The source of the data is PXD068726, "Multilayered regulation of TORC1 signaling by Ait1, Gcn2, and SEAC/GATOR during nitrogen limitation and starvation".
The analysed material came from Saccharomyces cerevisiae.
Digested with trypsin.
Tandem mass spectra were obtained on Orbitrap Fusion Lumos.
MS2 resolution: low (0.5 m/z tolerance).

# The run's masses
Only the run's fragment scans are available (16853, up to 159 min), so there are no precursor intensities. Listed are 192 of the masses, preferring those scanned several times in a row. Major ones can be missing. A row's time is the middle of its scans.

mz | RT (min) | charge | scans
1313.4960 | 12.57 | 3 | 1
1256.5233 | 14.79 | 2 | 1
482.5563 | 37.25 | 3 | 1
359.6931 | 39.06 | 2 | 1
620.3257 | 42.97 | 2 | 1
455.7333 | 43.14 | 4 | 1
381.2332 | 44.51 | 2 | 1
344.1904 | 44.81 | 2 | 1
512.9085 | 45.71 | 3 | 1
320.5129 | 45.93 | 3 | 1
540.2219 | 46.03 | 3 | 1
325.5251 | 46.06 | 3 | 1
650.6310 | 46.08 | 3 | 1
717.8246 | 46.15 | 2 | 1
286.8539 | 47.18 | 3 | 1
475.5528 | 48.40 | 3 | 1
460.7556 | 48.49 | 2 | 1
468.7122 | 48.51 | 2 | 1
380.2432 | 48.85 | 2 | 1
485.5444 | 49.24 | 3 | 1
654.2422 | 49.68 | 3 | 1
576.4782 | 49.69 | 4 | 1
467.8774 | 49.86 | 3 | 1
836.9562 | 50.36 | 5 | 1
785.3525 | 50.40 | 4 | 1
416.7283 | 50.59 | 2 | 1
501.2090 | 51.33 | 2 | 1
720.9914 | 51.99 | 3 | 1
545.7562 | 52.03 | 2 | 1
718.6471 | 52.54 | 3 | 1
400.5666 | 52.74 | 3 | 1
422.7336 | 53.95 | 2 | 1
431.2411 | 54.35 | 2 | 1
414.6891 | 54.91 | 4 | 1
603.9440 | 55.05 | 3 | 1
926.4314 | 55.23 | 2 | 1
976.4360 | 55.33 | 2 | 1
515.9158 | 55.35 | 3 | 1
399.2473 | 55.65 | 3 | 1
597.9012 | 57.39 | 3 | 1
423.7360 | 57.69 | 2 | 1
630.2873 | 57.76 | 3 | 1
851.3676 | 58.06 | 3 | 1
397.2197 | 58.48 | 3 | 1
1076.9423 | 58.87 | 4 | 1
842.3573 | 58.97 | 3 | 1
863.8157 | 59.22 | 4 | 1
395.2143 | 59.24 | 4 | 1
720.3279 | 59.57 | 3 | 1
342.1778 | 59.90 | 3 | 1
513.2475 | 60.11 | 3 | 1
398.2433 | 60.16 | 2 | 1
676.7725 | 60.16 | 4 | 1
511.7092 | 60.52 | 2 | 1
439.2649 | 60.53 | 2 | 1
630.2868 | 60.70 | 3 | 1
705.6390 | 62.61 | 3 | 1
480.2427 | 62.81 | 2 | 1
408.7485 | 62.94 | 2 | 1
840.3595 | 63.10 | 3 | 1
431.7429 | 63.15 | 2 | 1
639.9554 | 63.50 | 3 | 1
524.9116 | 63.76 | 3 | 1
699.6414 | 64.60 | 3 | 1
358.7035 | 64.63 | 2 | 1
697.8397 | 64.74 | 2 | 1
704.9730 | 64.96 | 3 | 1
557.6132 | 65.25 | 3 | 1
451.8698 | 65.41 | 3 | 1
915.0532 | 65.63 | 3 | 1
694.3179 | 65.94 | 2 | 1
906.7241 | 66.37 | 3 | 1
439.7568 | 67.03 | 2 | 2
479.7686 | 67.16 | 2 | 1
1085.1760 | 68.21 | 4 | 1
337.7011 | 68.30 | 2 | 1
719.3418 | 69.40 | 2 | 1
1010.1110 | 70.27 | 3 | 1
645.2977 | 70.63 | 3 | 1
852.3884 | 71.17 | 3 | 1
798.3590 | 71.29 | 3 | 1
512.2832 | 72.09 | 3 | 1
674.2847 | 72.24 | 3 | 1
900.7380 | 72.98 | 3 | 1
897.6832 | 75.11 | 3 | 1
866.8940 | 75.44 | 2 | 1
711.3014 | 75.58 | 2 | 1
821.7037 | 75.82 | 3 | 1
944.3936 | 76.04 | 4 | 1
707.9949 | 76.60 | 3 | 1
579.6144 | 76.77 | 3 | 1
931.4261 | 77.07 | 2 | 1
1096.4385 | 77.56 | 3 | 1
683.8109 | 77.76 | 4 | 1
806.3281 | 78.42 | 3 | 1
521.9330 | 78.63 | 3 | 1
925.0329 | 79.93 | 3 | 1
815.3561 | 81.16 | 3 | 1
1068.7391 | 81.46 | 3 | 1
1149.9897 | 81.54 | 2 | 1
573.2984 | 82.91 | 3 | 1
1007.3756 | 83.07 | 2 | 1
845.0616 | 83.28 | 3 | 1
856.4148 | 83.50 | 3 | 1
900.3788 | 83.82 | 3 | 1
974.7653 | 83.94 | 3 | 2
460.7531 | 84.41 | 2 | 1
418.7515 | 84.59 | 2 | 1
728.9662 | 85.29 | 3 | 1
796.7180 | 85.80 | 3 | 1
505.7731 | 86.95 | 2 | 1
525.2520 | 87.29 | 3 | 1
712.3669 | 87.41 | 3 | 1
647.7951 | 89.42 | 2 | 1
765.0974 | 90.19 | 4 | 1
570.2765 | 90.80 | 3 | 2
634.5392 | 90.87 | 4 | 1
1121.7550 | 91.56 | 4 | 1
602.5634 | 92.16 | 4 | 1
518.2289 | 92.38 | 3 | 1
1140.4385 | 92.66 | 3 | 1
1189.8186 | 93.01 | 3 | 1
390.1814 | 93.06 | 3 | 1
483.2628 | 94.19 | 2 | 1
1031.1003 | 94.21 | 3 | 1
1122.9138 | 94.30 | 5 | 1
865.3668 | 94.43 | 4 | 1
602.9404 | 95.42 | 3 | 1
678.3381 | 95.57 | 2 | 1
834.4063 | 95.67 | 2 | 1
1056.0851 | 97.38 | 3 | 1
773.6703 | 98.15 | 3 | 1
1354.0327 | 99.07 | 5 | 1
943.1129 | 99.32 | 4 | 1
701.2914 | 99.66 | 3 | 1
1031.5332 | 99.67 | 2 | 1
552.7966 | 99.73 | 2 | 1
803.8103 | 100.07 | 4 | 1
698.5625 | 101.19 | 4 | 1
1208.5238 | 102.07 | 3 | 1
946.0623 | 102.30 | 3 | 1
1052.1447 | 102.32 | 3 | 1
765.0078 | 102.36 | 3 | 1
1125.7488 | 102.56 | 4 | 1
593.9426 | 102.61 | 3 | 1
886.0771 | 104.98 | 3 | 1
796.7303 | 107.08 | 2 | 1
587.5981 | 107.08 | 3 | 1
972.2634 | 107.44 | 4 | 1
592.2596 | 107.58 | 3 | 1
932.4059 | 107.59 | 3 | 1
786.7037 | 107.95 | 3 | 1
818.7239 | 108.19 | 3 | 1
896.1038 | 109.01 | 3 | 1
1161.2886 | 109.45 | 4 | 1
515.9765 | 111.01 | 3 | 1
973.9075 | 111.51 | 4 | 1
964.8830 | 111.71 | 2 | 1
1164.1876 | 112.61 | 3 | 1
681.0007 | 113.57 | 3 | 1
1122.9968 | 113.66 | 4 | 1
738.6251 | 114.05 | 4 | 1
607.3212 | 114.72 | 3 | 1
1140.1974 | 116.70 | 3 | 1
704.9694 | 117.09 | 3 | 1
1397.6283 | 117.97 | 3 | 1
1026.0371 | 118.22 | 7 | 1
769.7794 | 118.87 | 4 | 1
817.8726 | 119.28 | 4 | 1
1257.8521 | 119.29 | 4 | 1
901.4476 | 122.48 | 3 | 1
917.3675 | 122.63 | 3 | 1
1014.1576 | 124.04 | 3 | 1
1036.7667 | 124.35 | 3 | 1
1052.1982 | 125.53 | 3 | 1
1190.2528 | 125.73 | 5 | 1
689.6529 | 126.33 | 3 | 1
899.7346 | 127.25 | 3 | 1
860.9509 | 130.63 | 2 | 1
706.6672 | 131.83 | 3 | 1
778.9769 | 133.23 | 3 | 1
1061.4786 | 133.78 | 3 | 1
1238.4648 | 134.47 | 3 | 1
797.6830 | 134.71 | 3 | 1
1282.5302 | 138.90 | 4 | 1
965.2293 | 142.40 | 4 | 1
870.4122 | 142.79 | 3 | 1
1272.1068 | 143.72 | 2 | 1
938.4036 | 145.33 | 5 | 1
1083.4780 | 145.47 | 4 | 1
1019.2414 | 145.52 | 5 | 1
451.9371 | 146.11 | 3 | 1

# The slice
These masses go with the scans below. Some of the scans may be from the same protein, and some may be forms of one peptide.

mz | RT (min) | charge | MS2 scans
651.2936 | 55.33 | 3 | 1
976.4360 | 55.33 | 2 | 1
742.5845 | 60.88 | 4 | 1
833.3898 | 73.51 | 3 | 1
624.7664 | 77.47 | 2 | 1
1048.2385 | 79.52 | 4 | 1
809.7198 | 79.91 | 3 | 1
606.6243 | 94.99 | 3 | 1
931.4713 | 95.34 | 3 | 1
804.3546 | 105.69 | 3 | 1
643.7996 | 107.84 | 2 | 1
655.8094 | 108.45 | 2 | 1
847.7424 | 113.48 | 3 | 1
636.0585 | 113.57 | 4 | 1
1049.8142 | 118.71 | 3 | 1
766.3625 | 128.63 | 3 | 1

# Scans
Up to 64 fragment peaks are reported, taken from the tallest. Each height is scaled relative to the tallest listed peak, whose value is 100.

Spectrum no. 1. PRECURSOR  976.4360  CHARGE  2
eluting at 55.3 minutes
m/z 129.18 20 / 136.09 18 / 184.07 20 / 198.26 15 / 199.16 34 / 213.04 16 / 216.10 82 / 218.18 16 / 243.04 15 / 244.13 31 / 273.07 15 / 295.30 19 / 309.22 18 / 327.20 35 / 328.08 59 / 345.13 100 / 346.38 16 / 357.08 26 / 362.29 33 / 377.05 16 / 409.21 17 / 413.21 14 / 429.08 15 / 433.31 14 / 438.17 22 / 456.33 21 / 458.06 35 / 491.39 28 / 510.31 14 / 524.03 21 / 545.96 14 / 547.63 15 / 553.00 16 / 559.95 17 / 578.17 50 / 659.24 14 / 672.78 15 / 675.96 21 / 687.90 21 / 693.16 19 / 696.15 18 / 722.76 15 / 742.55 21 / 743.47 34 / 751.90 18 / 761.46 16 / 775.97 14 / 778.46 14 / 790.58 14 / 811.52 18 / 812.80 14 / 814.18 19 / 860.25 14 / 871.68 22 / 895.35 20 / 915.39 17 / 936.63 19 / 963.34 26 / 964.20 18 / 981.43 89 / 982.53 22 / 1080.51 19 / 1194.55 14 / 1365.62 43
Best match: TNELEGNNVSSNDSESQK [confident]
Source protein: Chromatin-remodeling ATPase INO80 (INO80, P53115)
Fragment ions:
m/z 129.18 20 y1-H2O / 136.09 18 ? / 184.07 20 ? / 198.26 15 b2-H2O / 199.16 34 b2-NH3 / 213.04 16 ? / 216.10 82 b2 / 218.18 16 ? / 243.04 15 ? / 244.13 31 ? / 273.07 15 ? / 295.30 19 ? / 309.22 18 ? / 327.20 35 b3-H2O / 328.08 59 b3-NH3 / 345.13 100 b3 / 346.38 16 ? / 357.08 26 ? / 362.29 33 y3 / 377.05 16 ? / 409.21 17 ? / 413.21 14 ? / 429.08 15 ? / 433.31 14 ? / 438.17 22 ? / 456.33 21 ? / 458.06 35 b4 / 491.39 28 y4 or y9++ / 510.31 14 ? / 524.03 21 ? / 545.96 14 ? / 547.63 15 ? / 553.00 16 ? / 559.95 17 ? / 578.17 50 y5 / 659.24 14 ? / 672.78 15 ? / 675.96 21 ? / 687.90 21 ? / 693.16 19 y6 / 696.15 18 ? / 722.76 15 ? / 742.55 21 ? / 743.47 34 ? / 751.90 18 ? / 761.46 16 ? / 775.97 14 ? / 778.46 14 ? / 790.58 14 ? / 811.52 18 ? / 812.80 14 ? / 814.18 19 ? / 860.25 14 ? / 871.68 22 ? / 895.35 20 ? / 915.39 17 ? / 936.63 19 ? / 963.34 26 y9-H2O / 964.20 18 y9-H2O M+1 / 981.43 89 y9 / 982.53 22 y9 M+1 / 1080.51 19 y10 / 1194.55 14 y11 / 1365.62 43 y13

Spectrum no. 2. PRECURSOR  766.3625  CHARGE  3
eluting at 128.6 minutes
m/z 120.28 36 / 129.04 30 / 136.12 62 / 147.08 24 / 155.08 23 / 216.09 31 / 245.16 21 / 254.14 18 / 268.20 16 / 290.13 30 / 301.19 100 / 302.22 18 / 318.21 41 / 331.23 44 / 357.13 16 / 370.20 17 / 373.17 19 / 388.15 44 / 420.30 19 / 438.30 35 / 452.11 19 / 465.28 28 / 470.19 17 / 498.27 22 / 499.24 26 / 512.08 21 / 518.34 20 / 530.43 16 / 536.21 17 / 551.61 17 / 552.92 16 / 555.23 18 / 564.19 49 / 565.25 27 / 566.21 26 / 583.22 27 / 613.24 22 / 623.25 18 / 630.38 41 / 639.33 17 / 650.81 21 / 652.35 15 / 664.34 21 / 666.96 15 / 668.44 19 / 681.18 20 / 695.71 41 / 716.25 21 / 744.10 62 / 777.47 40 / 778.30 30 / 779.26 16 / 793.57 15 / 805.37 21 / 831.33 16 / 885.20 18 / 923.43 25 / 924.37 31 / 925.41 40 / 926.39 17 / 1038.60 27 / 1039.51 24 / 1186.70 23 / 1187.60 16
Best match: TNDS(+79.97)SLLPGYMDSATLLHPGK [tentative]; alternatively TNDSS(+79.97)LLPGYMDSATLLHPGK [tentative]
The fragments leave the site open.
Source protein: Inclusion body clearance protein IML2 (IML2, P47031)
Fragment ions for the first candidate:
m/z 120.28 36 ? / 129.04 30 ? / 136.12 62 Imm-Y / 147.08 24 y1 / 155.08 23 ? / 216.09 31 b2 / 245.16 21 ? / 254.14 18 ? / 268.20 16 ? / 290.13 30 ? / 301.19 100 y3 / 302.22 18 ? / 318.21 41 ? / 331.23 44 b3 / 357.13 16 ? / 370.20 17 ? / 373.17 19 ? / 388.15 44 ? / 420.30 19 y4-H2O / 438.30 35 y4 / 452.11 19 ? / 465.28 28 ? / 470.19 17 a4 / 498.27 22 b4 / 499.24 26 ? / 512.08 21 ? / 518.34 20 ? / 530.43 16 ? / 536.21 17 ? / 551.61 17 ? / 552.92 16 ? / 555.23 18 ? / 564.19 49 ? / 565.25 27 ? / 566.21 26 ? / 583.22 27 ? / 613.24 22 ? / 623.25 18 ? / 630.38 41 b11++ / 639.33 17 ? / 650.81 21 ? / 652.35 15 ? / 664.34 21 y6 / 666.96 15 y12++ / 668.44 19 ? / 681.18 20 ? / 695.71 41 y13++ / 716.25 21 ? / 744.10 62 y14++ / 777.47 40 ? / 778.30 30 ? / 779.26 16 ? / 793.57 15 ? / 805.37 21 ? / 831.33 16 ? / 885.20 18 ? / 923.43 25 y9 / 924.37 31 ? / 925.41 40 ? / 926.39 17 ? / 1038.60 27 y10 / 1039.51 24 ? / 1186.70 23 ? / 1187.60 16 ?

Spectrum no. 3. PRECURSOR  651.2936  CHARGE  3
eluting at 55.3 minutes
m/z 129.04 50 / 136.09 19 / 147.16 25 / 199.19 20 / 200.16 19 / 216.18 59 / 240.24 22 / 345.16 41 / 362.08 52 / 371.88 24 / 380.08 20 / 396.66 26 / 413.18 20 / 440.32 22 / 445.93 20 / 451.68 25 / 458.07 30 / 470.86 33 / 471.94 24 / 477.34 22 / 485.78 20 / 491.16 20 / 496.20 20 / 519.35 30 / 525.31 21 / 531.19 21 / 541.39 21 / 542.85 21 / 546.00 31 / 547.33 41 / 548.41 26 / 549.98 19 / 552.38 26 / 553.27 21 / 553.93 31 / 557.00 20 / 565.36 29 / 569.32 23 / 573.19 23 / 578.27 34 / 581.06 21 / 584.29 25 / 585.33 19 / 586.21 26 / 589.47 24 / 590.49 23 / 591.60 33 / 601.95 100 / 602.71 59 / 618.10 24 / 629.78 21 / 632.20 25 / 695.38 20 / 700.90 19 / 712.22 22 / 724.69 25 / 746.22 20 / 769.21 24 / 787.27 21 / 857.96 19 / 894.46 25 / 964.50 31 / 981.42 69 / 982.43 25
Same neutral mass as scan 1, in a different charge state and at about the same time. The peaks in common include scan 1's b2, b3, b4, y3, y5 and y9.
Best match: TNELEGNNVSSNDSESQK [confident]
Source protein: Chromatin-remodeling ATPase INO80 (INO80, P53115)
Fragment ions:
m/z 129.04 50 y1-H2O / 136.09 19 ? / 147.16 25 y1 / 199.19 20 ? / 200.16 19 ? / 216.18 59 b2 / 240.24 22 ? / 345.16 41 b3 / 362.08 52 y3 / 371.88 24 ? / 380.08 20 ? / 396.66 26 ? / 413.18 20 ? / 440.32 22 b4-H2O / 445.93 20 ? / 451.68 25 ? / 458.07 30 b4 / 470.86 33 ? / 471.94 24 ? / 477.34 22 b9-H2O++ / 485.78 20 ? / 491.16 20 y4 / 496.20 20 ? / 519.35 30 ? / 525.31 21 ? / 531.19 21 ? / 541.39 21 ? / 542.85 21 ? / 546.00 31 ? / 547.33 41 ? / 548.41 26 ? / 549.98 19 ? / 552.38 26 ? / 553.27 21 ? / 553.93 31 ? / 557.00 20 ? / 565.36 29 ? / 569.32 23 b5-H2O / 573.19 23 b11++ / 578.27 34 y5 / 581.06 21 ? / 584.29 25 ? / 585.33 19 ? / 586.21 26 ? / 589.47 24 ? / 590.49 23 ? / 591.60 33 ? / 601.95 100 ? / 602.71 59 ? / 618.10 24 ? / 629.78 21 ? / 632.20 25 ? / 695.38 20 ? / 700.90 19 ? / 712.22 22 ? / 724.69 25 ? / 746.22 20 ? / 769.21 24 ? / 787.27 21 ? / 857.96 19 ? / 894.46 25 y8 / 964.50 31 ? / 981.42 69 y9 / 982.43 25 y9 M+1

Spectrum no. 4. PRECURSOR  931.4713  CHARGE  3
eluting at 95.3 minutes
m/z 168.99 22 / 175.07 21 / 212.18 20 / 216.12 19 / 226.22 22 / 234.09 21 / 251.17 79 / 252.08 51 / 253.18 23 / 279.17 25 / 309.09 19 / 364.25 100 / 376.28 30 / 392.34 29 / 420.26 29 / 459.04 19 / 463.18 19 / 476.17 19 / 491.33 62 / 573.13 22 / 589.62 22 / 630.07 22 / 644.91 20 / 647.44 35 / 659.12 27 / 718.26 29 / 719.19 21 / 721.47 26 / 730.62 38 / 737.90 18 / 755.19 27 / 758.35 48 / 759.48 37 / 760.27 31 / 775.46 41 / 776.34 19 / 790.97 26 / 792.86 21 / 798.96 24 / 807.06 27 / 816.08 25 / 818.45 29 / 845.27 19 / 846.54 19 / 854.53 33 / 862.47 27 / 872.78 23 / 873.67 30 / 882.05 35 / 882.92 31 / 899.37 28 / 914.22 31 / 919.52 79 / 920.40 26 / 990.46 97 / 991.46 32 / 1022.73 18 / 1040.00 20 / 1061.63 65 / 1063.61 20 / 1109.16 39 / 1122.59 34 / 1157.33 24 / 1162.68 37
Best match: IHLPPPQAPAVSS(+79.97)PGTTAAGSGAGTGSGIR [leaning]; alternatively IHLPPPQAPAVS(+79.97)SPGTTAAGSGAGTGSGIR [doubtful]
The fragments leave the site open.
Source protein: Transcriptional regulatory protein UME6 (UME6, P39001)
Fragment ions for the first candidate:
m/z 168.99 22 ? / 175.07 21 y1 / 212.18 20 ? / 216.12 19 ? / 226.22 22 ? / 234.09 21 ? / 251.17 79 b2 / 252.08 51 ? / 253.18 23 ? / 279.17 25 ? / 309.09 19 ? / 364.25 100 b3 / 376.28 30 ? / 392.34 29 b7++ / 420.26 29 ? / 459.04 19 ? / 463.18 19 ? / 476.17 19 ? / 491.33 62 ? / 573.13 22 ? / 589.62 22 ? / 630.07 22 ? / 644.91 20 ? / 647.44 35 y7 / 659.12 27 ? / 718.26 29 ? / 719.19 21 ? / 721.47 26 ? / 730.62 38 ? / 737.90 18 ? / 755.19 27 ? / 758.35 48 ? / 759.48 37 ? / 760.27 31 ? / 775.46 41 y9 / 776.34 19 y9 M+1 / 790.97 26 ? / 792.86 21 y18++ / 798.96 24 ? / 807.06 27 b16-H2O++ / 816.08 25 b16++ / 818.45 29 ? / 845.27 19 ? / 846.54 19 ? / 854.53 33 b8 / 862.47 27 y10 / 872.78 23 ? / 873.67 30 ? / 882.05 35 ? / 882.92 31 ? / 899.37 28 ? / 914.22 31 ? / 919.52 79 y11 / 920.40 26 y11 M+1 / 990.46 97 y12 / 991.46 32 y12 M+1 / 1022.73 18 b10 / 1040.00 20 ? / 1061.63 65 y13 / 1063.61 20 ? / 1109.16 39 ? / 1122.59 34 ? / 1157.33 24 ? / 1162.68 37 y14

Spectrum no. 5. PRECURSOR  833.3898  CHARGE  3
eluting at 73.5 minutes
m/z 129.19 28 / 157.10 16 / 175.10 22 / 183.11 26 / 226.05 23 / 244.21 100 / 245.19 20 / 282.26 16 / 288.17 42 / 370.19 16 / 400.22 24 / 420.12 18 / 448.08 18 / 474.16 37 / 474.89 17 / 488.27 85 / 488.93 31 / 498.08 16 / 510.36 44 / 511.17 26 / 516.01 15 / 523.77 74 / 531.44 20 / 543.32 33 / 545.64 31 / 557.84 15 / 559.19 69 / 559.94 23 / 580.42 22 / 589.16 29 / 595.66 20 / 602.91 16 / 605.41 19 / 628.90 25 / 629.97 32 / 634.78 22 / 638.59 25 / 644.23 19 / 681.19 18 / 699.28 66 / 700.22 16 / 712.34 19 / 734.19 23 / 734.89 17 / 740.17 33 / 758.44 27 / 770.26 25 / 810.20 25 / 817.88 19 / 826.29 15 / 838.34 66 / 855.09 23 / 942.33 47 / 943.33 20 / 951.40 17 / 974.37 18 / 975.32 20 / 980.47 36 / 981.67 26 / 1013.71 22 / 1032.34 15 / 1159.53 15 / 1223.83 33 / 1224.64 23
Best match: RDS(+79.97)DNAVHAAASPLAPSNTPSDPK [confident]
Source protein: Transcriptional regulatory protein UME6 (UME6, P39001)
Fragment ions:
m/z 129.19 28 a1 / 157.10 16 ? / 175.10 22 ? / 183.11 26 ? / 226.05 23 ? / 244.21 100 y2 / 245.19 20 ? / 282.26 16 ? / 288.17 42 ? / 370.19 16 b6++ / 400.22 24 ? / 420.12 18 ? / 448.08 18 ? / 474.16 37 ? / 474.89 17 b9-H3PO4++ / 488.27 85 b8++ / 488.93 31 ? / 498.08 16 ? / 510.36 44 b10-H3PO4++ / 511.17 26 ? / 516.01 15 ? / 523.77 74 b9++ / 531.44 20 ? / 543.32 33 y5 / 545.64 31 ? / 557.84 15 ? / 559.19 69 b10++ / 559.94 23 ? / 580.42 22 ? / 589.16 29 ? / 595.66 20 ? / 602.91 16 ? / 605.41 19 ? / 628.90 25 ? / 629.97 32 ? / 634.78 22 ? / 638.59 25 b12++ / 644.23 19 y6 / 681.19 18 ? / 699.28 66 ? / 700.22 16 ? / 712.34 19 ? / 734.19 23 ? / 734.89 17 ? / 740.17 33 ? / 758.44 27 y7 / 770.26 25 ? / 810.20 25 ? / 817.88 19 ? / 826.29 15 ? / 838.34 66 b7 / 855.09 23 ? / 942.33 47 y9 / 943.33 20 y9 M+1 / 951.40 17 ? / 974.37 18 ? / 975.32 20 b8 / 980.47 36 ? / 981.67 26 ? / 1013.71 22 ? / 1032.34 15 ? / 1159.53 15 ? / 1223.83 33 y12 / 1224.64 23 y12 M+1

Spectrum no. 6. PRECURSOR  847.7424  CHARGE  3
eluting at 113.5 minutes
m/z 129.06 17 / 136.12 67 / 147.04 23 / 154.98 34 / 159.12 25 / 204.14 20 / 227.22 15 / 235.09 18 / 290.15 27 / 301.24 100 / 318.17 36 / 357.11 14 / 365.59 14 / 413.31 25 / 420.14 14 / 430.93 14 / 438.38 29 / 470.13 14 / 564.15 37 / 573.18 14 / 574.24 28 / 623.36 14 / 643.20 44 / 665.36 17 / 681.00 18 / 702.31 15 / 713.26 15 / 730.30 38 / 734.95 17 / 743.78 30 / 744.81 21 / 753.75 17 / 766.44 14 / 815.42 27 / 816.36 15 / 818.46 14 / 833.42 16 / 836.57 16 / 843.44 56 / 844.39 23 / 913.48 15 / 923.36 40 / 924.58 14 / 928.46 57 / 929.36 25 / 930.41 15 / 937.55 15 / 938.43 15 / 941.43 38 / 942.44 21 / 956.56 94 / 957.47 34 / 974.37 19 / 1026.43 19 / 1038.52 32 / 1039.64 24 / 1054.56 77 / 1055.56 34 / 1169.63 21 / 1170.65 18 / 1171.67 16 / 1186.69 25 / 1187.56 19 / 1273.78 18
Best match: SRTNDS(+79.97)SLLPGYMDSATLLHPGK as its M+1 isotope [tentative]; alternatively SRTNDSS(+79.97)LLPGYMDSATLLHPGK as its M+1 isotope [doubtful]
The fragments leave the site open.
Source protein: Inclusion body clearance protein IML2 (IML2, P47031)
Fragment ions for the first candidate:
m/z 129.06 17 y1-H2O / 136.12 67 Imm-Y / 147.04 23 y1 / 154.98 34 ? / 159.12 25 ? / 204.14 20 y2 / 227.22 15 b2-NH3 / 235.09 18 ? / 290.15 27 ? / 301.24 100 y3 / 318.17 36 ? / 357.11 14 ? / 365.59 14 ? / 413.31 25 ? / 420.14 14 ? / 430.93 14 ? / 438.38 29 y4 / 470.13 14 ? / 564.15 37 ? / 573.18 14 ? / 574.24 28 b5 / 623.36 14 ? / 643.20 44 b6-H3PO4 / 665.36 17 ? / 681.00 18 ? / 702.31 15 ? / 713.26 15 a6 / 730.30 38 b7-H3PO4 / 734.95 17 ? / 743.78 30 ? / 744.81 21 ? / 753.75 17 ? / 766.44 14 ? / 815.42 27 ? / 816.36 15 ? / 818.46 14 y8-H2O or y22+++ / 833.42 16 ? / 836.57 16 y8 / 843.44 56 b8-H3PO4 / 844.39 23 b8-H3PO4 M+1 / 913.48 15 ? / 923.36 40 y9 or b8-H2O / 924.58 14 ? / 928.46 57 ? / 929.36 25 ? / 930.41 15 ? / 937.55 15 ? / 938.43 15 ? / 941.43 38 b8 / 942.44 21 b8 M+1 / 956.56 94 b9-H3PO4 / 957.47 34 b9-H3PO4 M+1 / 974.37 19 ? / 1026.43 19 ? / 1038.52 32 y10 / 1039.64 24 y10 M+1 / 1054.56 77 b9 / 1055.56 34 b9 M+1 / 1169.63 21 y11 / 1170.65 18 y11 M+1 / 1171.67 16 ? / 1186.69 25 ? / 1187.56 19 ? / 1273.78 18 ?

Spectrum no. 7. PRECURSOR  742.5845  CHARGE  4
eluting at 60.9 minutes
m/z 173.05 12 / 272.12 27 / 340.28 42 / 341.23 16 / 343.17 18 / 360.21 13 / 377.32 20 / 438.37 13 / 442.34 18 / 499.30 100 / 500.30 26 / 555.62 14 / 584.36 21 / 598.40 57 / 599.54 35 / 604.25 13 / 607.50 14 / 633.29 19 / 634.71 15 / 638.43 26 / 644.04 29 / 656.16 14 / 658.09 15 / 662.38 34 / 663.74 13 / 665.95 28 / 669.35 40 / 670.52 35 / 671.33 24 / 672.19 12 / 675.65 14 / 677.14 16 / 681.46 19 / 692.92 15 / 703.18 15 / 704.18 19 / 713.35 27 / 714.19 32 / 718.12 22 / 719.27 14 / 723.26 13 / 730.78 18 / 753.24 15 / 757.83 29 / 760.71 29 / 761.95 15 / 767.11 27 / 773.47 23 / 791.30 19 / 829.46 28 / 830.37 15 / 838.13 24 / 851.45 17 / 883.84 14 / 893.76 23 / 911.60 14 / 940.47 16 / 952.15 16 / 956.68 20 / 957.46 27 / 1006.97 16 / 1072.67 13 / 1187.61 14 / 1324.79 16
Best match: RGGS(+79.97)PSNDSQVQHNVHDDQC(+57.02)AVGVAPR [fairly confident]
Source protein: Transcriptional regulatory protein UME6 (UME6, P39001)
Fragment ions:
m/z 173.05 12 ? / 272.12 27 y2 / 340.28 42 b4-H3PO4 / 341.23 16 ? / 343.17 18 y3 / 360.21 13 ? / 377.32 20 b8-H3PO4++ / 438.37 13 ? / 442.34 18 y4 / 499.30 100 y5 / 500.30 26 y5 M+1 / 555.62 14 ? / 584.36 21 ? / 598.40 57 y6 / 599.54 35 ? / 604.25 13 b6-H2O / 607.50 14 ? / 633.29 19 ? / 634.71 15 ? / 638.43 26 ? / 644.04 29 ? / 656.16 14 ? / 658.09 15 ? / 662.38 34 ? / 663.74 13 ? / 665.95 28 ? / 669.35 40 y7 / 670.52 35 ? / 671.33 24 ? / 672.19 12 ? / 675.65 14 ? / 677.14 16 ? / 681.46 19 ? / 692.92 15 ? / 703.18 15 ? / 704.18 19 ? / 713.35 27 ? / 714.19 32 ? / 718.12 22 precursor-H3PO4++++ / 719.27 14 ? / 723.26 13 ? / 730.78 18 ? / 753.24 15 b8-H3PO4 / 757.83 29 ? / 760.71 29 ? / 761.95 15 ? / 767.11 27 ? / 773.47 23 b15-H3PO4++ / 791.30 19 ? / 829.46 28 y8 / 830.37 15 y8 M+1 / 838.13 24 ? / 851.45 17 ? / 883.84 14 ? / 893.76 23 ? / 911.60 14 ? / 940.47 16 y9-NH3 / 952.15 16 ? / 956.68 20 ? / 957.46 27 y9 / 1006.97 16 ? / 1072.67 13 ? / 1187.61 14 y11 / 1324.79 16 ?

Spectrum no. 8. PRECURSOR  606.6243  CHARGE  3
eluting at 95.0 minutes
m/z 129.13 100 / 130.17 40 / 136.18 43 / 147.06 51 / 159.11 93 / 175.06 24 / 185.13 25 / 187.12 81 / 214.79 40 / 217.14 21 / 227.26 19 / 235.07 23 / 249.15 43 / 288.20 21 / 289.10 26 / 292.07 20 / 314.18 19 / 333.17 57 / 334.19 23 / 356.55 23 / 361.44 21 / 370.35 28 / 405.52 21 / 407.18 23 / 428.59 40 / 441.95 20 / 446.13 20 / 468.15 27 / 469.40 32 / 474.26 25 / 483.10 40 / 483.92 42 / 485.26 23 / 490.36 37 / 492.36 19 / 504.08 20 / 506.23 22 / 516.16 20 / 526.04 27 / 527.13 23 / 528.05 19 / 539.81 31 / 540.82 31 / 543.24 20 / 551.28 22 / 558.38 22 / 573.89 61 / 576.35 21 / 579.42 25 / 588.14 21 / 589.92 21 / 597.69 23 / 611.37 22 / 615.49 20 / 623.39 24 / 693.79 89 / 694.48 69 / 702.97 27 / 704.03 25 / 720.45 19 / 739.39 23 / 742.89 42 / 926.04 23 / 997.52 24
Best match: RRDS(+79.97)IEQLYQDWK as its M+1 isotope [confident]
Source protein: Chromatin-remodeling ATPase INO80 (INO80, P53115)
Fragment ions:
m/z 129.13 100 a1 or y1-H2O / 130.17 40 ? / 136.18 43 Imm-Y / 147.06 51 y1 / 159.11 93 Imm-W / 175.06 24 ? / 185.13 25 ? / 187.12 81 ? / 214.79 40 b3++ / 217.14 21 ? / 227.26 19 ? / 235.07 23 ? / 249.15 43 b4-H3PO4++ / 288.20 21 ? / 289.10 26 ? / 292.07 20 ? / 314.18 19 ? / 333.17 57 y2 / 334.19 23 ? / 356.55 23 ? / 361.44 21 ? / 370.35 28 b6-H3PO4++ or y5++ / 405.52 21 ? / 407.18 23 ? / 428.59 40 ? / 441.95 20 ? / 446.13 20 ? / 468.15 27 ? / 469.40 32 ? / 474.26 25 b7-H2O++ / 483.10 40 b7++ / 483.92 42 ? / 485.26 23 ? / 490.36 37 ? / 492.36 19 ? / 504.08 20 ? / 506.23 22 ? / 516.16 20 ? / 526.04 27 ? / 527.13 23 ? / 528.05 19 ? / 539.81 31 b8++ / 540.82 31 ? / 543.24 20 ? / 551.28 22 ? / 558.38 22 ? / 573.89 61 precursor-H3PO4+++ / 576.35 21 y4 / 579.42 25 ? / 588.14 21 ? / 589.92 21 ? / 597.69 23 ? / 611.37 22 ? / 615.49 20 ? / 623.39 24 ? / 693.79 89 b11-H3PO4++ / 694.48 69 ? / 702.97 27 ? / 704.03 25 ? / 720.45 19 ? / 739.39 23 y5 / 742.89 42 b11++ / 926.04 23 ? / 997.52 24 ?

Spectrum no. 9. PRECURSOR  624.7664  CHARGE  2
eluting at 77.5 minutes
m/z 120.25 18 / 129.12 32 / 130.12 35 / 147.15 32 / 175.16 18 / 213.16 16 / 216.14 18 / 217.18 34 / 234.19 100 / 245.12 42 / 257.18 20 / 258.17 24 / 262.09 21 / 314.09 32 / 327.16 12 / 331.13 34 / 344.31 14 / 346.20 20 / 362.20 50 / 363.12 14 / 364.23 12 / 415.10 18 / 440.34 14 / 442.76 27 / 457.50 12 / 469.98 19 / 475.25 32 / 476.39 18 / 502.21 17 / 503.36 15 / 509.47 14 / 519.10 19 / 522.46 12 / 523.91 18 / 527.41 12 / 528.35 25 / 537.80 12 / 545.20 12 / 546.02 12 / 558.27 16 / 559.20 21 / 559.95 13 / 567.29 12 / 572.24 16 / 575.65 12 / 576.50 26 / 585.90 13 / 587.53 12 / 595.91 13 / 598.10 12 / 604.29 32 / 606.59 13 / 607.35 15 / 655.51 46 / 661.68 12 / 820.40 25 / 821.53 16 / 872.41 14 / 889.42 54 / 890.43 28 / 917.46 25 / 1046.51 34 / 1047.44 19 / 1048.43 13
Best match: NFS(+79.97)SEELSQK [fairly confident]
Source protein: Metal resistance protein YCF1 (YCF1, P39109)
Fragment ions:
m/z 120.25 18 ? / 129.12 32 y1-H2O / 130.12 35 ? / 147.15 32 y1 / 175.16 18 ? / 213.16 16 ? / 216.14 18 ? / 217.18 34 ? / 234.19 100 a2 / 245.12 42 b2-NH3 / 257.18 20 y2-H2O / 258.17 24 y2-NH3 / 262.09 21 b2 / 314.09 32 ? / 327.16 12 ? / 331.13 34 b3-H3PO4 / 344.31 14 ? / 346.20 20 ? / 362.20 50 y3 / 363.12 14 y3 M+1 / 364.23 12 ? / 415.10 18 ? / 440.34 14 ? / 442.76 27 ? / 457.50 12 ? / 469.98 19 ? / 475.25 32 y4 / 476.39 18 ? / 502.21 17 ? / 503.36 15 ? / 509.47 14 ? / 519.10 19 ? / 522.46 12 ? / 523.91 18 ? / 527.41 12 ? / 528.35 25 ? / 537.80 12 ? / 545.20 12 ? / 546.02 12 ? / 558.27 16 ? / 559.20 21 ? / 559.95 13 ? / 567.29 12 ? / 572.24 16 ? / 575.65 12 ? / 576.50 26 ? / 585.90 13 ? / 587.53 12 ? / 595.91 13 ? / 598.10 12 ? / 604.29 32 y5 / 606.59 13 ? / 607.35 15 ? / 655.51 46 ? / 661.68 12 ? / 820.40 25 y7 / 821.53 16 y7 M+1 / 872.41 14 ? / 889.42 54 y8-H3PO4 / 890.43 28 y8-H3PO4 M+1 / 917.46 25 ? / 1046.51 34 ? / 1047.44 19 ? / 1048.43 13 ?

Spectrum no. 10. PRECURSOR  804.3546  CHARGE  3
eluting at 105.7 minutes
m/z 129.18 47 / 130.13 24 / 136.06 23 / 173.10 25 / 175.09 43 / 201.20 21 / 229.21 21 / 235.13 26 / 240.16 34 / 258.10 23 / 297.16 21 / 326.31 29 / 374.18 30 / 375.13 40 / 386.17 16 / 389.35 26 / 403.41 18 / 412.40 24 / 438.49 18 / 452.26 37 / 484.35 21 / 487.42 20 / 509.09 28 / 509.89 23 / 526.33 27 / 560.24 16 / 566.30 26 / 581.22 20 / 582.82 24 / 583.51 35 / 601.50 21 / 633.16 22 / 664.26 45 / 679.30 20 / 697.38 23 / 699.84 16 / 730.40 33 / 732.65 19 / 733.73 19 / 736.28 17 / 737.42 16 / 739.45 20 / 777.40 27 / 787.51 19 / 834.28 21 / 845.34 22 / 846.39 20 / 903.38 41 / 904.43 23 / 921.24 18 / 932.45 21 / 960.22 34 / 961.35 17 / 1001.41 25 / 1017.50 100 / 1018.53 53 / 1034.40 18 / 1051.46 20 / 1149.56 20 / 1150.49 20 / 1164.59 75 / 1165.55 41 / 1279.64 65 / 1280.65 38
Best match: RAS(+79.97)DAT(+79.97)LGSIDFGDDENIAKR [confident]
Source protein: Metal resistance protein YCF1 (YCF1, P39109)
Fragment ions:
m/z 129.18 47 a1 / 130.13 24 ? / 136.06 23 ? / 173.10 25 ? / 175.09 43 y1 / 201.20 21 ? / 229.21 21 ? / 235.13 26 ? / 240.16 34 ? / 258.10 23 ? / 297.16 21 b3-H3PO4 / 326.31 29 ? / 374.18 30 y3 / 375.13 40 ? / 386.17 16 ? / 389.35 26 b7-H3PO4++ / 403.41 18 ? / 412.40 24 ? / 438.49 18 ? / 452.26 37 ? / 484.35 21 ? / 487.42 20 y4 / 509.09 28 ? / 509.89 23 ? / 526.33 27 ? / 560.24 16 ? / 566.30 26 ? / 581.22 20 b5 / 582.82 24 y10++ / 583.51 35 ? / 601.50 21 y5 / 633.16 22 ? / 664.26 45 b6-H3PO4 / 679.30 20 ? / 697.38 23 ? / 699.84 16 ? / 730.40 33 y6 / 732.65 19 ? / 733.73 19 ? / 736.28 17 ? / 737.42 16 ? / 739.45 20 ? / 777.40 27 b7-H3PO4 / 787.51 19 ? / 834.28 21 b8-H3PO4 / 845.34 22 y7 / 846.39 20 ? / 903.38 41 ? / 904.43 23 ? / 921.24 18 ? / 932.45 21 b8 / 960.22 34 ? / 961.35 17 ? / 1001.41 25 b9-H2O / 1017.50 100 y9 / 1018.53 53 y9 M+1 / 1034.40 18 b10-H3PO4 / 1051.46 20 ? / 1149.56 20 b11-H3PO4 / 1150.49 20 ? / 1164.59 75 y10 / 1165.55 41 y10 M+1 / 1279.64 65 y11 / 1280.65 38 y11 M+1

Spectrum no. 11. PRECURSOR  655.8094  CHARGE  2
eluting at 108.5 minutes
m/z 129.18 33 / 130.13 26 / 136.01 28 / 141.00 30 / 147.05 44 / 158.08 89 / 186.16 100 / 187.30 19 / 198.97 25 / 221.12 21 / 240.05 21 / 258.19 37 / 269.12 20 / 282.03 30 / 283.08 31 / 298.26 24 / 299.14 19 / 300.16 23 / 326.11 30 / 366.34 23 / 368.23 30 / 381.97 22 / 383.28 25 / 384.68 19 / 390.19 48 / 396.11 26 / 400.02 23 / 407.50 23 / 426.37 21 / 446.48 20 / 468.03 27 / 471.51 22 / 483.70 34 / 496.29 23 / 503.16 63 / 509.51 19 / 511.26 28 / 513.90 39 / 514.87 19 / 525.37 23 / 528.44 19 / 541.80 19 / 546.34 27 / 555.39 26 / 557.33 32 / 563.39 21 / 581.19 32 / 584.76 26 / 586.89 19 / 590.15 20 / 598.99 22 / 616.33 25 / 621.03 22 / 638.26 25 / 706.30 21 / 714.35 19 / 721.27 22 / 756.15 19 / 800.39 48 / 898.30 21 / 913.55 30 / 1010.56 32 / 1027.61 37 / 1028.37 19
Best match: NANLS(+79.97)DIINEK [confident]
Source protein: Chromatin-remodeling ATPase INO80 (INO80, P53115)
Fragment ions:
m/z 129.18 33 y1-H2O / 130.13 26 ? / 136.01 28 ? / 141.00 30 ? / 147.05 44 y1 / 158.08 89 a2 / 186.16 100 b2 / 187.30 19 ? / 198.97 25 ? / 221.12 21 ? / 240.05 21 ? / 258.19 37 ? / 269.12 20 ? / 282.03 30 b3-H2O / 283.08 31 b3-NH3 / 298.26 24 ? / 299.14 19 ? / 300.16 23 b3 / 326.11 30 ? / 366.34 23 y6++ / 368.23 30 ? / 381.97 22 ? / 383.28 25 ? / 384.68 19 ? / 390.19 48 y3 / 396.11 26 b4-NH3 / 400.02 23 ? / 407.50 23 ? / 426.37 21 ? / 446.48 20 ? / 468.03 27 ? / 471.51 22 ? / 483.70 34 ? / 496.29 23 ? / 503.16 63 y4 / 509.51 19 ? / 511.26 28 ? / 513.90 39 ? / 514.87 19 ? / 525.37 23 ? / 528.44 19 ? / 541.80 19 ? / 546.34 27 ? / 555.39 26 ? / 557.33 32 ? / 563.39 21 y9++ / 581.19 32 ? / 584.76 26 ? / 586.89 19 ? / 590.15 20 ? / 598.99 22 y10++ / 616.33 25 y5 / 621.03 22 ? / 638.26 25 ? / 706.30 21 ? / 714.35 19 y6-NH3 / 721.27 22 ? / 756.15 19 ? / 800.39 48 y7-H3PO4 / 898.30 21 y7 / 913.55 30 y8-H3PO4 / 1010.56 32 ? / 1027.61 37 y9-H3PO4 / 1028.37 19 ?

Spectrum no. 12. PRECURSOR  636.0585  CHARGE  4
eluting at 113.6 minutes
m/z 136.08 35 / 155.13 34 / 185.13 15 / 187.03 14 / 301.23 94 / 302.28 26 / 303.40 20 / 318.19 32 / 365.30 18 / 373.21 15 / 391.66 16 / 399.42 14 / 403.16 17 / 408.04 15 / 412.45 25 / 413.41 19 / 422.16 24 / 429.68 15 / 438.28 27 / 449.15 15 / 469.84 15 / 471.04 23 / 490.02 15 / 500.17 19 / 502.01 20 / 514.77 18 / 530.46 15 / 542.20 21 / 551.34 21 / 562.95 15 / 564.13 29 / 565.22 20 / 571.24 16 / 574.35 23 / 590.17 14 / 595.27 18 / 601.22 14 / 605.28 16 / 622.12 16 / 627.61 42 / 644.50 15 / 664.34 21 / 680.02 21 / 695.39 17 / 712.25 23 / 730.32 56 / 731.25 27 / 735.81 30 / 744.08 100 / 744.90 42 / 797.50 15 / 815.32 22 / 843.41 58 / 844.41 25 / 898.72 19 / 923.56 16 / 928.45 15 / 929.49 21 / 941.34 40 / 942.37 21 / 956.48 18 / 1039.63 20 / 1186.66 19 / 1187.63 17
Best match: SRTNDS(+79.97)SLLPGYMDSATLLHPGK as its M+1 isotope [tentative]; alternatively SRTNDSS(+79.97)LLPGYMDSATLLHPGK as its M+1 isotope [doubtful]; alternatively S(+79.97)RTNDSSLLPGYMDSATLLHPGK as its M+1 isotope [doubtful]
The fragments leave the site open.
Source protein: Inclusion body clearance protein IML2 (IML2, P47031)
Fragment ions for the first candidate:
m/z 136.08 35 Imm-Y / 155.13 34 ? / 185.13 15 ? / 187.03 14 ? / 301.23 94 y3 / 302.28 26 ? / 303.40 20 ? / 318.19 32 ? / 365.30 18 ? / 373.21 15 ? / 391.66 16 ? / 399.42 14 ? / 403.16 17 ? / 408.04 15 ? / 412.45 25 ? / 413.41 19 ? / 422.16 24 b8-H3PO4++ / 429.68 15 ? / 438.28 27 y4 / 449.15 15 ? / 469.84 15 ? / 471.04 23 ? / 490.02 15 ? / 500.17 19 ? / 502.01 20 ? / 514.77 18 ? / 530.46 15 ? / 542.20 21 ? / 551.34 21 y5 / 562.95 15 ? / 564.13 29 ? / 565.22 20 ? / 571.24 16 ? / 574.35 23 b5 / 590.17 14 ? / 595.27 18 ? / 601.22 14 ? / 605.28 16 ? / 622.12 16 ? / 627.61 42 ? / 644.50 15 ? / 664.34 21 y6 / 680.02 21 ? / 695.39 17 y13++ / 712.25 23 ? / 730.32 56 b7-H3PO4 / 731.25 27 b7-H3PO4 M+1 / 735.81 30 ? / 744.08 100 y14++ / 744.90 42 ? / 797.50 15 ? / 815.32 22 ? / 843.41 58 b8-H3PO4 / 844.41 25 b8-H3PO4 M+1 / 898.72 19 ? / 923.56 16 y9 / 928.45 15 ? / 929.49 21 ? / 941.34 40 b8 / 942.37 21 b8 M+1 / 956.48 18 b9-H3PO4 / 1039.63 20 ? / 1186.66 19 ? / 1187.63 17 ?

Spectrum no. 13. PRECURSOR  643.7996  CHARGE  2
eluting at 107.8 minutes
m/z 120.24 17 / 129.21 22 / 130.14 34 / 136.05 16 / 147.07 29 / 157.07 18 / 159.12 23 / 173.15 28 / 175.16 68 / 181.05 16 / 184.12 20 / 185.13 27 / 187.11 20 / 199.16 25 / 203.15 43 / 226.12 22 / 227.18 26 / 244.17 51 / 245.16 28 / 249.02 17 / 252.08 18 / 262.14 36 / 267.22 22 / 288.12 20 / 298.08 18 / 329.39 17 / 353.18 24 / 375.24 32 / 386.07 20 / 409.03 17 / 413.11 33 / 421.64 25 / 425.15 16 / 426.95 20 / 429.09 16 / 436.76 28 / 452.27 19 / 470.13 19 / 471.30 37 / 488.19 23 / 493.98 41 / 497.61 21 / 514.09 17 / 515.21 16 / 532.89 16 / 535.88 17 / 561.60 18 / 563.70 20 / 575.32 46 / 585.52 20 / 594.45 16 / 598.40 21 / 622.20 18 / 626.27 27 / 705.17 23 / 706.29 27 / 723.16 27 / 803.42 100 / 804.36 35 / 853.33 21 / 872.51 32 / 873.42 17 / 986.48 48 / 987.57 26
Best match: TTNS(+79.97)PMSILSR [confident]
Source protein: Transcriptional regulatory protein UME6 (UME6, P39001)
Fragment ions:
m/z 120.24 17 ? / 129.21 22 ? / 130.14 34 ? / 136.05 16 ? / 147.07 29 ? / 157.07 18 y1-H2O / 159.12 23 ? / 173.15 28 ? / 175.16 68 y1 or a2 / 181.05 16 ? / 184.12 20 ? / 185.13 27 b2-H2O / 187.11 20 ? / 199.16 25 ? / 203.15 43 b2 / 226.12 22 ? / 227.18 26 ? / 244.17 51 y2-H2O / 245.16 28 ? / 249.02 17 ? / 252.08 18 ? / 262.14 36 y2 / 267.22 22 ? / 288.12 20 y5++ / 298.08 18 ? / 329.39 17 ? / 353.18 24 ? / 375.24 32 y3 / 386.07 20 b4-H3PO4 / 409.03 17 ? / 413.11 33 ? / 421.64 25 ? / 425.15 16 ? / 426.95 20 ? / 429.09 16 ? / 436.76 28 ? / 452.27 19 ? / 470.13 19 ? / 471.30 37 y4-NH3 / 488.19 23 y4 / 493.98 41 y9-H3PO4++ / 497.61 21 ? / 514.09 17 ? / 515.21 16 ? / 532.89 16 ? / 535.88 17 ? / 561.60 18 ? / 563.70 20 ? / 575.32 46 y5 / 585.52 20 ? / 594.45 16 ? / 598.40 21 ? / 622.20 18 ? / 626.27 27 ? / 705.17 23 ? / 706.29 27 y6 / 723.16 27 ? / 803.42 100 y7 / 804.36 35 y7 M+1 / 853.33 21 ? / 872.51 32 y8-H3PO4 / 873.42 17 y8-H3PO4 M+1 / 986.48 48 y9-H3PO4 / 987.57 26 y9-H3PO4 M+1

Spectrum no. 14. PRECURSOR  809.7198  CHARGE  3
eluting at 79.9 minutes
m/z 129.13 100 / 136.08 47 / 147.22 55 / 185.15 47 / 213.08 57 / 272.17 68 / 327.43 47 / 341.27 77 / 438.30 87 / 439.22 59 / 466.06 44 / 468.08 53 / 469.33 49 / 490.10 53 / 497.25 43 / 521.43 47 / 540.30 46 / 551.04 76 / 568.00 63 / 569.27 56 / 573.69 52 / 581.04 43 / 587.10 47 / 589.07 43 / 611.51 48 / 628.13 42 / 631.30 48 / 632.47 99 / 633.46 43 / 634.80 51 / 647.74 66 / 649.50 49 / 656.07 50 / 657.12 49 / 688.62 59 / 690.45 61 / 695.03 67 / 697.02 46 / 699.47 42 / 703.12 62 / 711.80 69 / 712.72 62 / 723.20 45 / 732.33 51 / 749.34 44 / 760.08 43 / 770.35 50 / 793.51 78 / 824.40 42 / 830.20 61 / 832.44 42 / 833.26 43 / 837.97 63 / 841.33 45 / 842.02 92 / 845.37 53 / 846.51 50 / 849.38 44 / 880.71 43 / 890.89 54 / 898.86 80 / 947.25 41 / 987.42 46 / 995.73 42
Best match: NNRNSPFHT(+79.97)NEQYIPPPPPK [tentative]; alternatively NNRNS(+79.97)PFHTNEQYIPPPPPK [doubtful]; alternatively NNRNSPFHTNEQY(+79.97)IPPPPPK [doubtful]
The fragments leave the site open.
Source protein: Transcriptional regulatory protein UME6 (UME6, P39001)
Fragment ions for the first candidate:
m/z 129.13 100 ? / 136.08 47 Imm-Y / 147.22 55 y1 / 185.15 47 ? / 213.08 57 ? / 272.17 68 ? / 327.43 47 ? / 341.27 77 y3 / 438.30 87 y4 / 439.22 59 ? / 466.06 44 ? / 468.08 53 ? / 469.33 49 ? / 490.10 53 ? / 497.25 43 ? / 521.43 47 ? / 540.30 46 ? / 551.04 76 ? / 568.00 63 ? / 569.27 56 ? / 573.69 52 ? / 581.04 43 ? / 587.10 47 ? / 589.07 43 ? / 611.51 48 ? / 628.13 42 ? / 631.30 48 ? / 632.47 99 y6 / 633.46 43 y6 M+1 / 634.80 51 ? / 647.74 66 ? / 649.50 49 ? / 656.07 50 ? / 657.12 49 ? / 688.62 59 ? / 690.45 61 ? / 695.03 67 ? / 697.02 46 ? / 699.47 42 ? / 703.12 62 ? / 711.80 69 ? / 712.72 62 ? / 723.20 45 ? / 732.33 51 ? / 749.34 44 ? / 760.08 43 ? / 770.35 50 ? / 793.51 78 ? / 824.40 42 ? / 830.20 61 ? / 832.44 42 ? / 833.26 43 ? / 837.97 63 ? / 841.33 45 ? / 842.02 92 b13++ / 845.37 53 ? / 846.51 50 ? / 849.38 44 ? / 880.71 43 ? / 890.89 54 ? / 898.86 80 ? / 947.25 41 b15++ / 987.42 46 ? / 995.73 42 b16++

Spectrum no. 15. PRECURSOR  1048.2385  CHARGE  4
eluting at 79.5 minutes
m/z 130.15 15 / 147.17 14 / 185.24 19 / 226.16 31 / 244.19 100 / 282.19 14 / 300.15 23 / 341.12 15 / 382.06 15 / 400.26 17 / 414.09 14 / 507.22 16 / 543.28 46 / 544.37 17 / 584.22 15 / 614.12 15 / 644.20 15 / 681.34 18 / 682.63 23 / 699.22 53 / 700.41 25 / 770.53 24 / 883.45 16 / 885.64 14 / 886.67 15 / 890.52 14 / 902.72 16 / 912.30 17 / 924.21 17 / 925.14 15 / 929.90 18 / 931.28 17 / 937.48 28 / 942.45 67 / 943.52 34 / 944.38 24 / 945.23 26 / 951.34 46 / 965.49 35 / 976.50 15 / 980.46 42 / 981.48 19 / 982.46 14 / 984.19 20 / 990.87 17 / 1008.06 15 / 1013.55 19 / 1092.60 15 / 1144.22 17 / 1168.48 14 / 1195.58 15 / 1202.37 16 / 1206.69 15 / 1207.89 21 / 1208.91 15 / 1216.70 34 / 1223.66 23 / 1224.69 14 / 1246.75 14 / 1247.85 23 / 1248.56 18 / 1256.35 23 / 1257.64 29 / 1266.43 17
Best match: ENDTTTTTNTTLQDRRDSDNAVHAAAS(+79.97)PLAPSNTPSDPK [tentative]; alternatively ENDTTTTTNTTLQDRRDS(+79.97)DNAVHAAASPLAPSNTPSDPK [doubtful]; alternatively ENDT(+79.97)TTTTNTTLQDRRDSDNAVHAAASPLAPSNTPSDPK [doubtful]; alternatively ENDTT(+79.97)TTTNTTLQDRRDSDNAVHAAASPLAPSNTPSDPK [doubtful]
The fragments leave the site open.
Source protein: Transcriptional regulatory protein UME6 (UME6, P39001), if the peptide is right
Fragment ions for the first candidate:
m/z 130.15 15 y1-NH3 / 147.17 14 y1 / 185.24 19 ? / 226.16 31 y2-H2O / 244.19 100 y2 / 282.19 14 ? / 300.15 23 ? / 341.12 15 b3-H2O or y3-H2O / 382.06 15 ? / 400.26 17 ? / 414.09 14 ? / 507.22 16 y10++ / 543.28 46 y5 / 544.37 17 y5 M+1 / 584.22 15 ? / 614.12 15 ? / 644.20 15 y6 or b6-H2O / 681.34 18 ? / 682.63 23 ? / 699.22 53 ? / 700.41 25 ? / 770.53 24 ? / 883.45 16 ? / 885.64 14 y25+++ / 886.67 15 ? / 890.52 14 ? / 902.72 16 ? / 912.30 17 ? / 924.21 17 ? / 925.14 15 ? / 929.90 18 ? / 931.28 17 ? / 937.48 28 ? / 942.45 67 y9 / 943.52 34 y9 M+1 / 944.38 24 ? / 945.23 26 ? / 951.34 46 ? / 965.49 35 ? / 976.50 15 ? / 980.46 42 ? / 981.48 19 ? / 982.46 14 ? / 984.19 20 ? / 990.87 17 ? / 1008.06 15 ? / 1013.55 19 y10 / 1092.60 15 ? / 1144.22 17 ? / 1168.48 14 ? / 1195.58 15 ? / 1202.37 16 ? / 1206.69 15 ? / 1207.89 21 ? / 1208.91 15 ? / 1216.70 34 b34+++ or b22-H2O++ / 1223.66 23 y12 / 1224.69 14 y12 M+1 / 1246.75 14 ? / 1247.85 23 ? / 1248.56 18 ? / 1256.35 23 ? / 1257.64 29 ? / 1266.43 17 ?

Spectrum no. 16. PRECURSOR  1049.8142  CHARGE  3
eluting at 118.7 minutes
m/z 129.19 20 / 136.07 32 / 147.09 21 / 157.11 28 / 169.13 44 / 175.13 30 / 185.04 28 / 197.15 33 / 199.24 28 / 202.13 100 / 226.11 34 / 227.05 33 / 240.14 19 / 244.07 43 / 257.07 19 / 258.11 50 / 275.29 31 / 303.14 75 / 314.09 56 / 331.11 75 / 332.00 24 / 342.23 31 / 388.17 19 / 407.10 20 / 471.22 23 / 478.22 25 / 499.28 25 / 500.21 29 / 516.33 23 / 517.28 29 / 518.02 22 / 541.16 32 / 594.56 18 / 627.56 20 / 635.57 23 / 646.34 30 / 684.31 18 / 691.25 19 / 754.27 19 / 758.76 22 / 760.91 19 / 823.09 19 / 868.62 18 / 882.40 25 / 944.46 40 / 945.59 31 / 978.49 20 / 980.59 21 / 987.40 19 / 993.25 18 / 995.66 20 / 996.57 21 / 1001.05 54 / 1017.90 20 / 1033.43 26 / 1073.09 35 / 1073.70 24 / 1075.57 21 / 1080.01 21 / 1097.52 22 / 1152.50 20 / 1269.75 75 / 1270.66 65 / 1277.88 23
Best match: SNEFGDSSES(+79.97)SVRESSIPVEGELEQLQK [doubtful]; alternatively SNEFGDSSESSVRES(+79.97)SIPVEGELEQLQK [doubtful]; alternatively SNEFGDSSESS(+79.97)VRESSIPVEGELEQLQK [doubtful]; alternatively SNEFGDSSESSVRESS(+79.97)IPVEGELEQLQK [doubtful]
The fragments leave the site open.
Source protein: Metal resistance protein YCF1 (YCF1, P39109), if the peptide is right
Fragment ions for the first candidate:
m/z 129.19 20 ? / 136.07 32 ? / 147.09 21 y1 / 157.11 28 ? / 169.13 44 ? / 175.13 30 ? / 185.04 28 b2-NH3 / 197.15 33 ? / 199.24 28 ? / 202.13 100 b2 / 226.11 34 ? / 227.05 33 ? / 240.14 19 ? / 244.07 43 ? / 257.07 19 ? / 258.11 50 ? / 275.29 31 y2 / 303.14 75 a3 / 314.09 56 b3-NH3 / 331.11 75 b3 / 332.00 24 ? / 342.23 31 ? / 388.17 19 y3 / 407.10 20 ? / 471.22 23 ? / 478.22 25 b4 / 499.28 25 y4-NH3 / 500.21 29 ? / 516.33 23 y4 / 517.28 29 b5-H2O / 518.02 22 ? / 541.16 32 ? / 594.56 18 ? / 627.56 20 ? / 635.57 23 y11++ / 646.34 30 ? / 684.31 18 ? / 691.25 19 ? / 754.27 19 ? / 758.76 22 ? / 760.91 19 ? / 823.09 19 ? / 868.62 18 ? / 882.40 25 ? / 944.46 40 y8 / 945.59 31 y8 M+1 / 978.49 20 ? / 980.59 21 ? / 987.40 19 ? / 993.25 18 ? / 995.66 20 ? / 996.57 21 ? / 1001.05 54 ? / 1017.90 20 ? / 1033.43 26 ? / 1073.09 35 ? / 1073.70 24 y9 / 1075.57 21 ? / 1080.01 21 ? / 1097.52 22 ? / 1152.50 20 ? / 1269.75 75 y11 / 1270.66 65 y11 M+1 / 1277.88 23 ?

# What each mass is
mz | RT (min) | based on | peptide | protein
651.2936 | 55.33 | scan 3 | TNELEGNNVSSNDSESQK | INO80
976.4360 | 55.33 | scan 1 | TNELEGNNVSSNDSESQK | INO80
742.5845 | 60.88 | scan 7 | RGGS(+79.97)PSNDSQVQHNVHDDQC(+57.02)AVGVAPR | UME6
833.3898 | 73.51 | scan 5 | RDS(+79.97)DNAVHAAASPLAPSNTPSDPK | UME6
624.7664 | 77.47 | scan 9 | NFS(+79.97)SEELSQK | YCF1
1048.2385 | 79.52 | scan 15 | ENDTTTTTNTTLQDRRDSDNAVHAAAS(+79.97)PLAPSNTPSDPK (only a guess) | UME6, if the peptide is right
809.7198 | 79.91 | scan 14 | NNRNSPFHT(+79.97)NEQYIPPPPPK (site uncertain) | UME6
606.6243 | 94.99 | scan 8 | RRDS(+79.97)IEQLYQDWK as its M+1 isotope | INO80
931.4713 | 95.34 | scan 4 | IHLPPPQAPAVSS(+79.97)PGTTAAGSGAGTGSGIR (site uncertain) | UME6
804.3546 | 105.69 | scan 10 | RAS(+79.97)DAT(+79.97)LGSIDFGDDENIAKR | YCF1
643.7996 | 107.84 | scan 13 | TTNS(+79.97)PMSILSR | UME6
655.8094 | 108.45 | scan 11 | NANLS(+79.97)DIINEK | INO80
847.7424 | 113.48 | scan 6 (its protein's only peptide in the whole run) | SRTNDS(+79.97)SLLPGYMDSATLLHPGK as its M+1 isotope (site uncertain) | IML2 (rests on one peptide)
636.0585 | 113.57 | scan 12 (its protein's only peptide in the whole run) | SRTNDS(+79.97)SLLPGYMDSATLLHPGK as its M+1 isotope (site uncertain) | IML2 (rests on one peptide)
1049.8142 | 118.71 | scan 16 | SNEFGDSSES(+79.97)SVRESSIPVEGELEQLQK (only a guess) | YCF1, if the peptide is right
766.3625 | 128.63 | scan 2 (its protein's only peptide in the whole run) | TNDS(+79.97)SLLPGYMDSATLLHPGK (site uncertain) | IML2 (rests on one peptide)

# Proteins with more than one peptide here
- Scans 1, 3, 8 and 11: 3 peptides of Chromatin-remodeling ATPase INO80 (INO80, P53115). These scans cover residues 62-74, 129-139 and 601-618 of its 1489 residues.
- Scans 2, 6 and 12: 2 peptides of Inclusion body clearance protein IML2 (IML2, P47031). These scans cover residues 378-400 of its 731 residues.
- Scans 4, 5, 7, 13 and 14: 5 peptides of Transcriptional regulatory protein UME6 (UME6, P39001). These scans cover residues 139-162, 217-246, 267-277, 313-339 and 471-490 of its 836 residues. Scan 15 may belong here too.
- Scans 9 and 10: 2 peptides of Metal resistance protein YCF1 (YCF1, P39109). These scans cover residues 249-258 and 906-926 of its 1515 residues. Scan 16 may belong here too.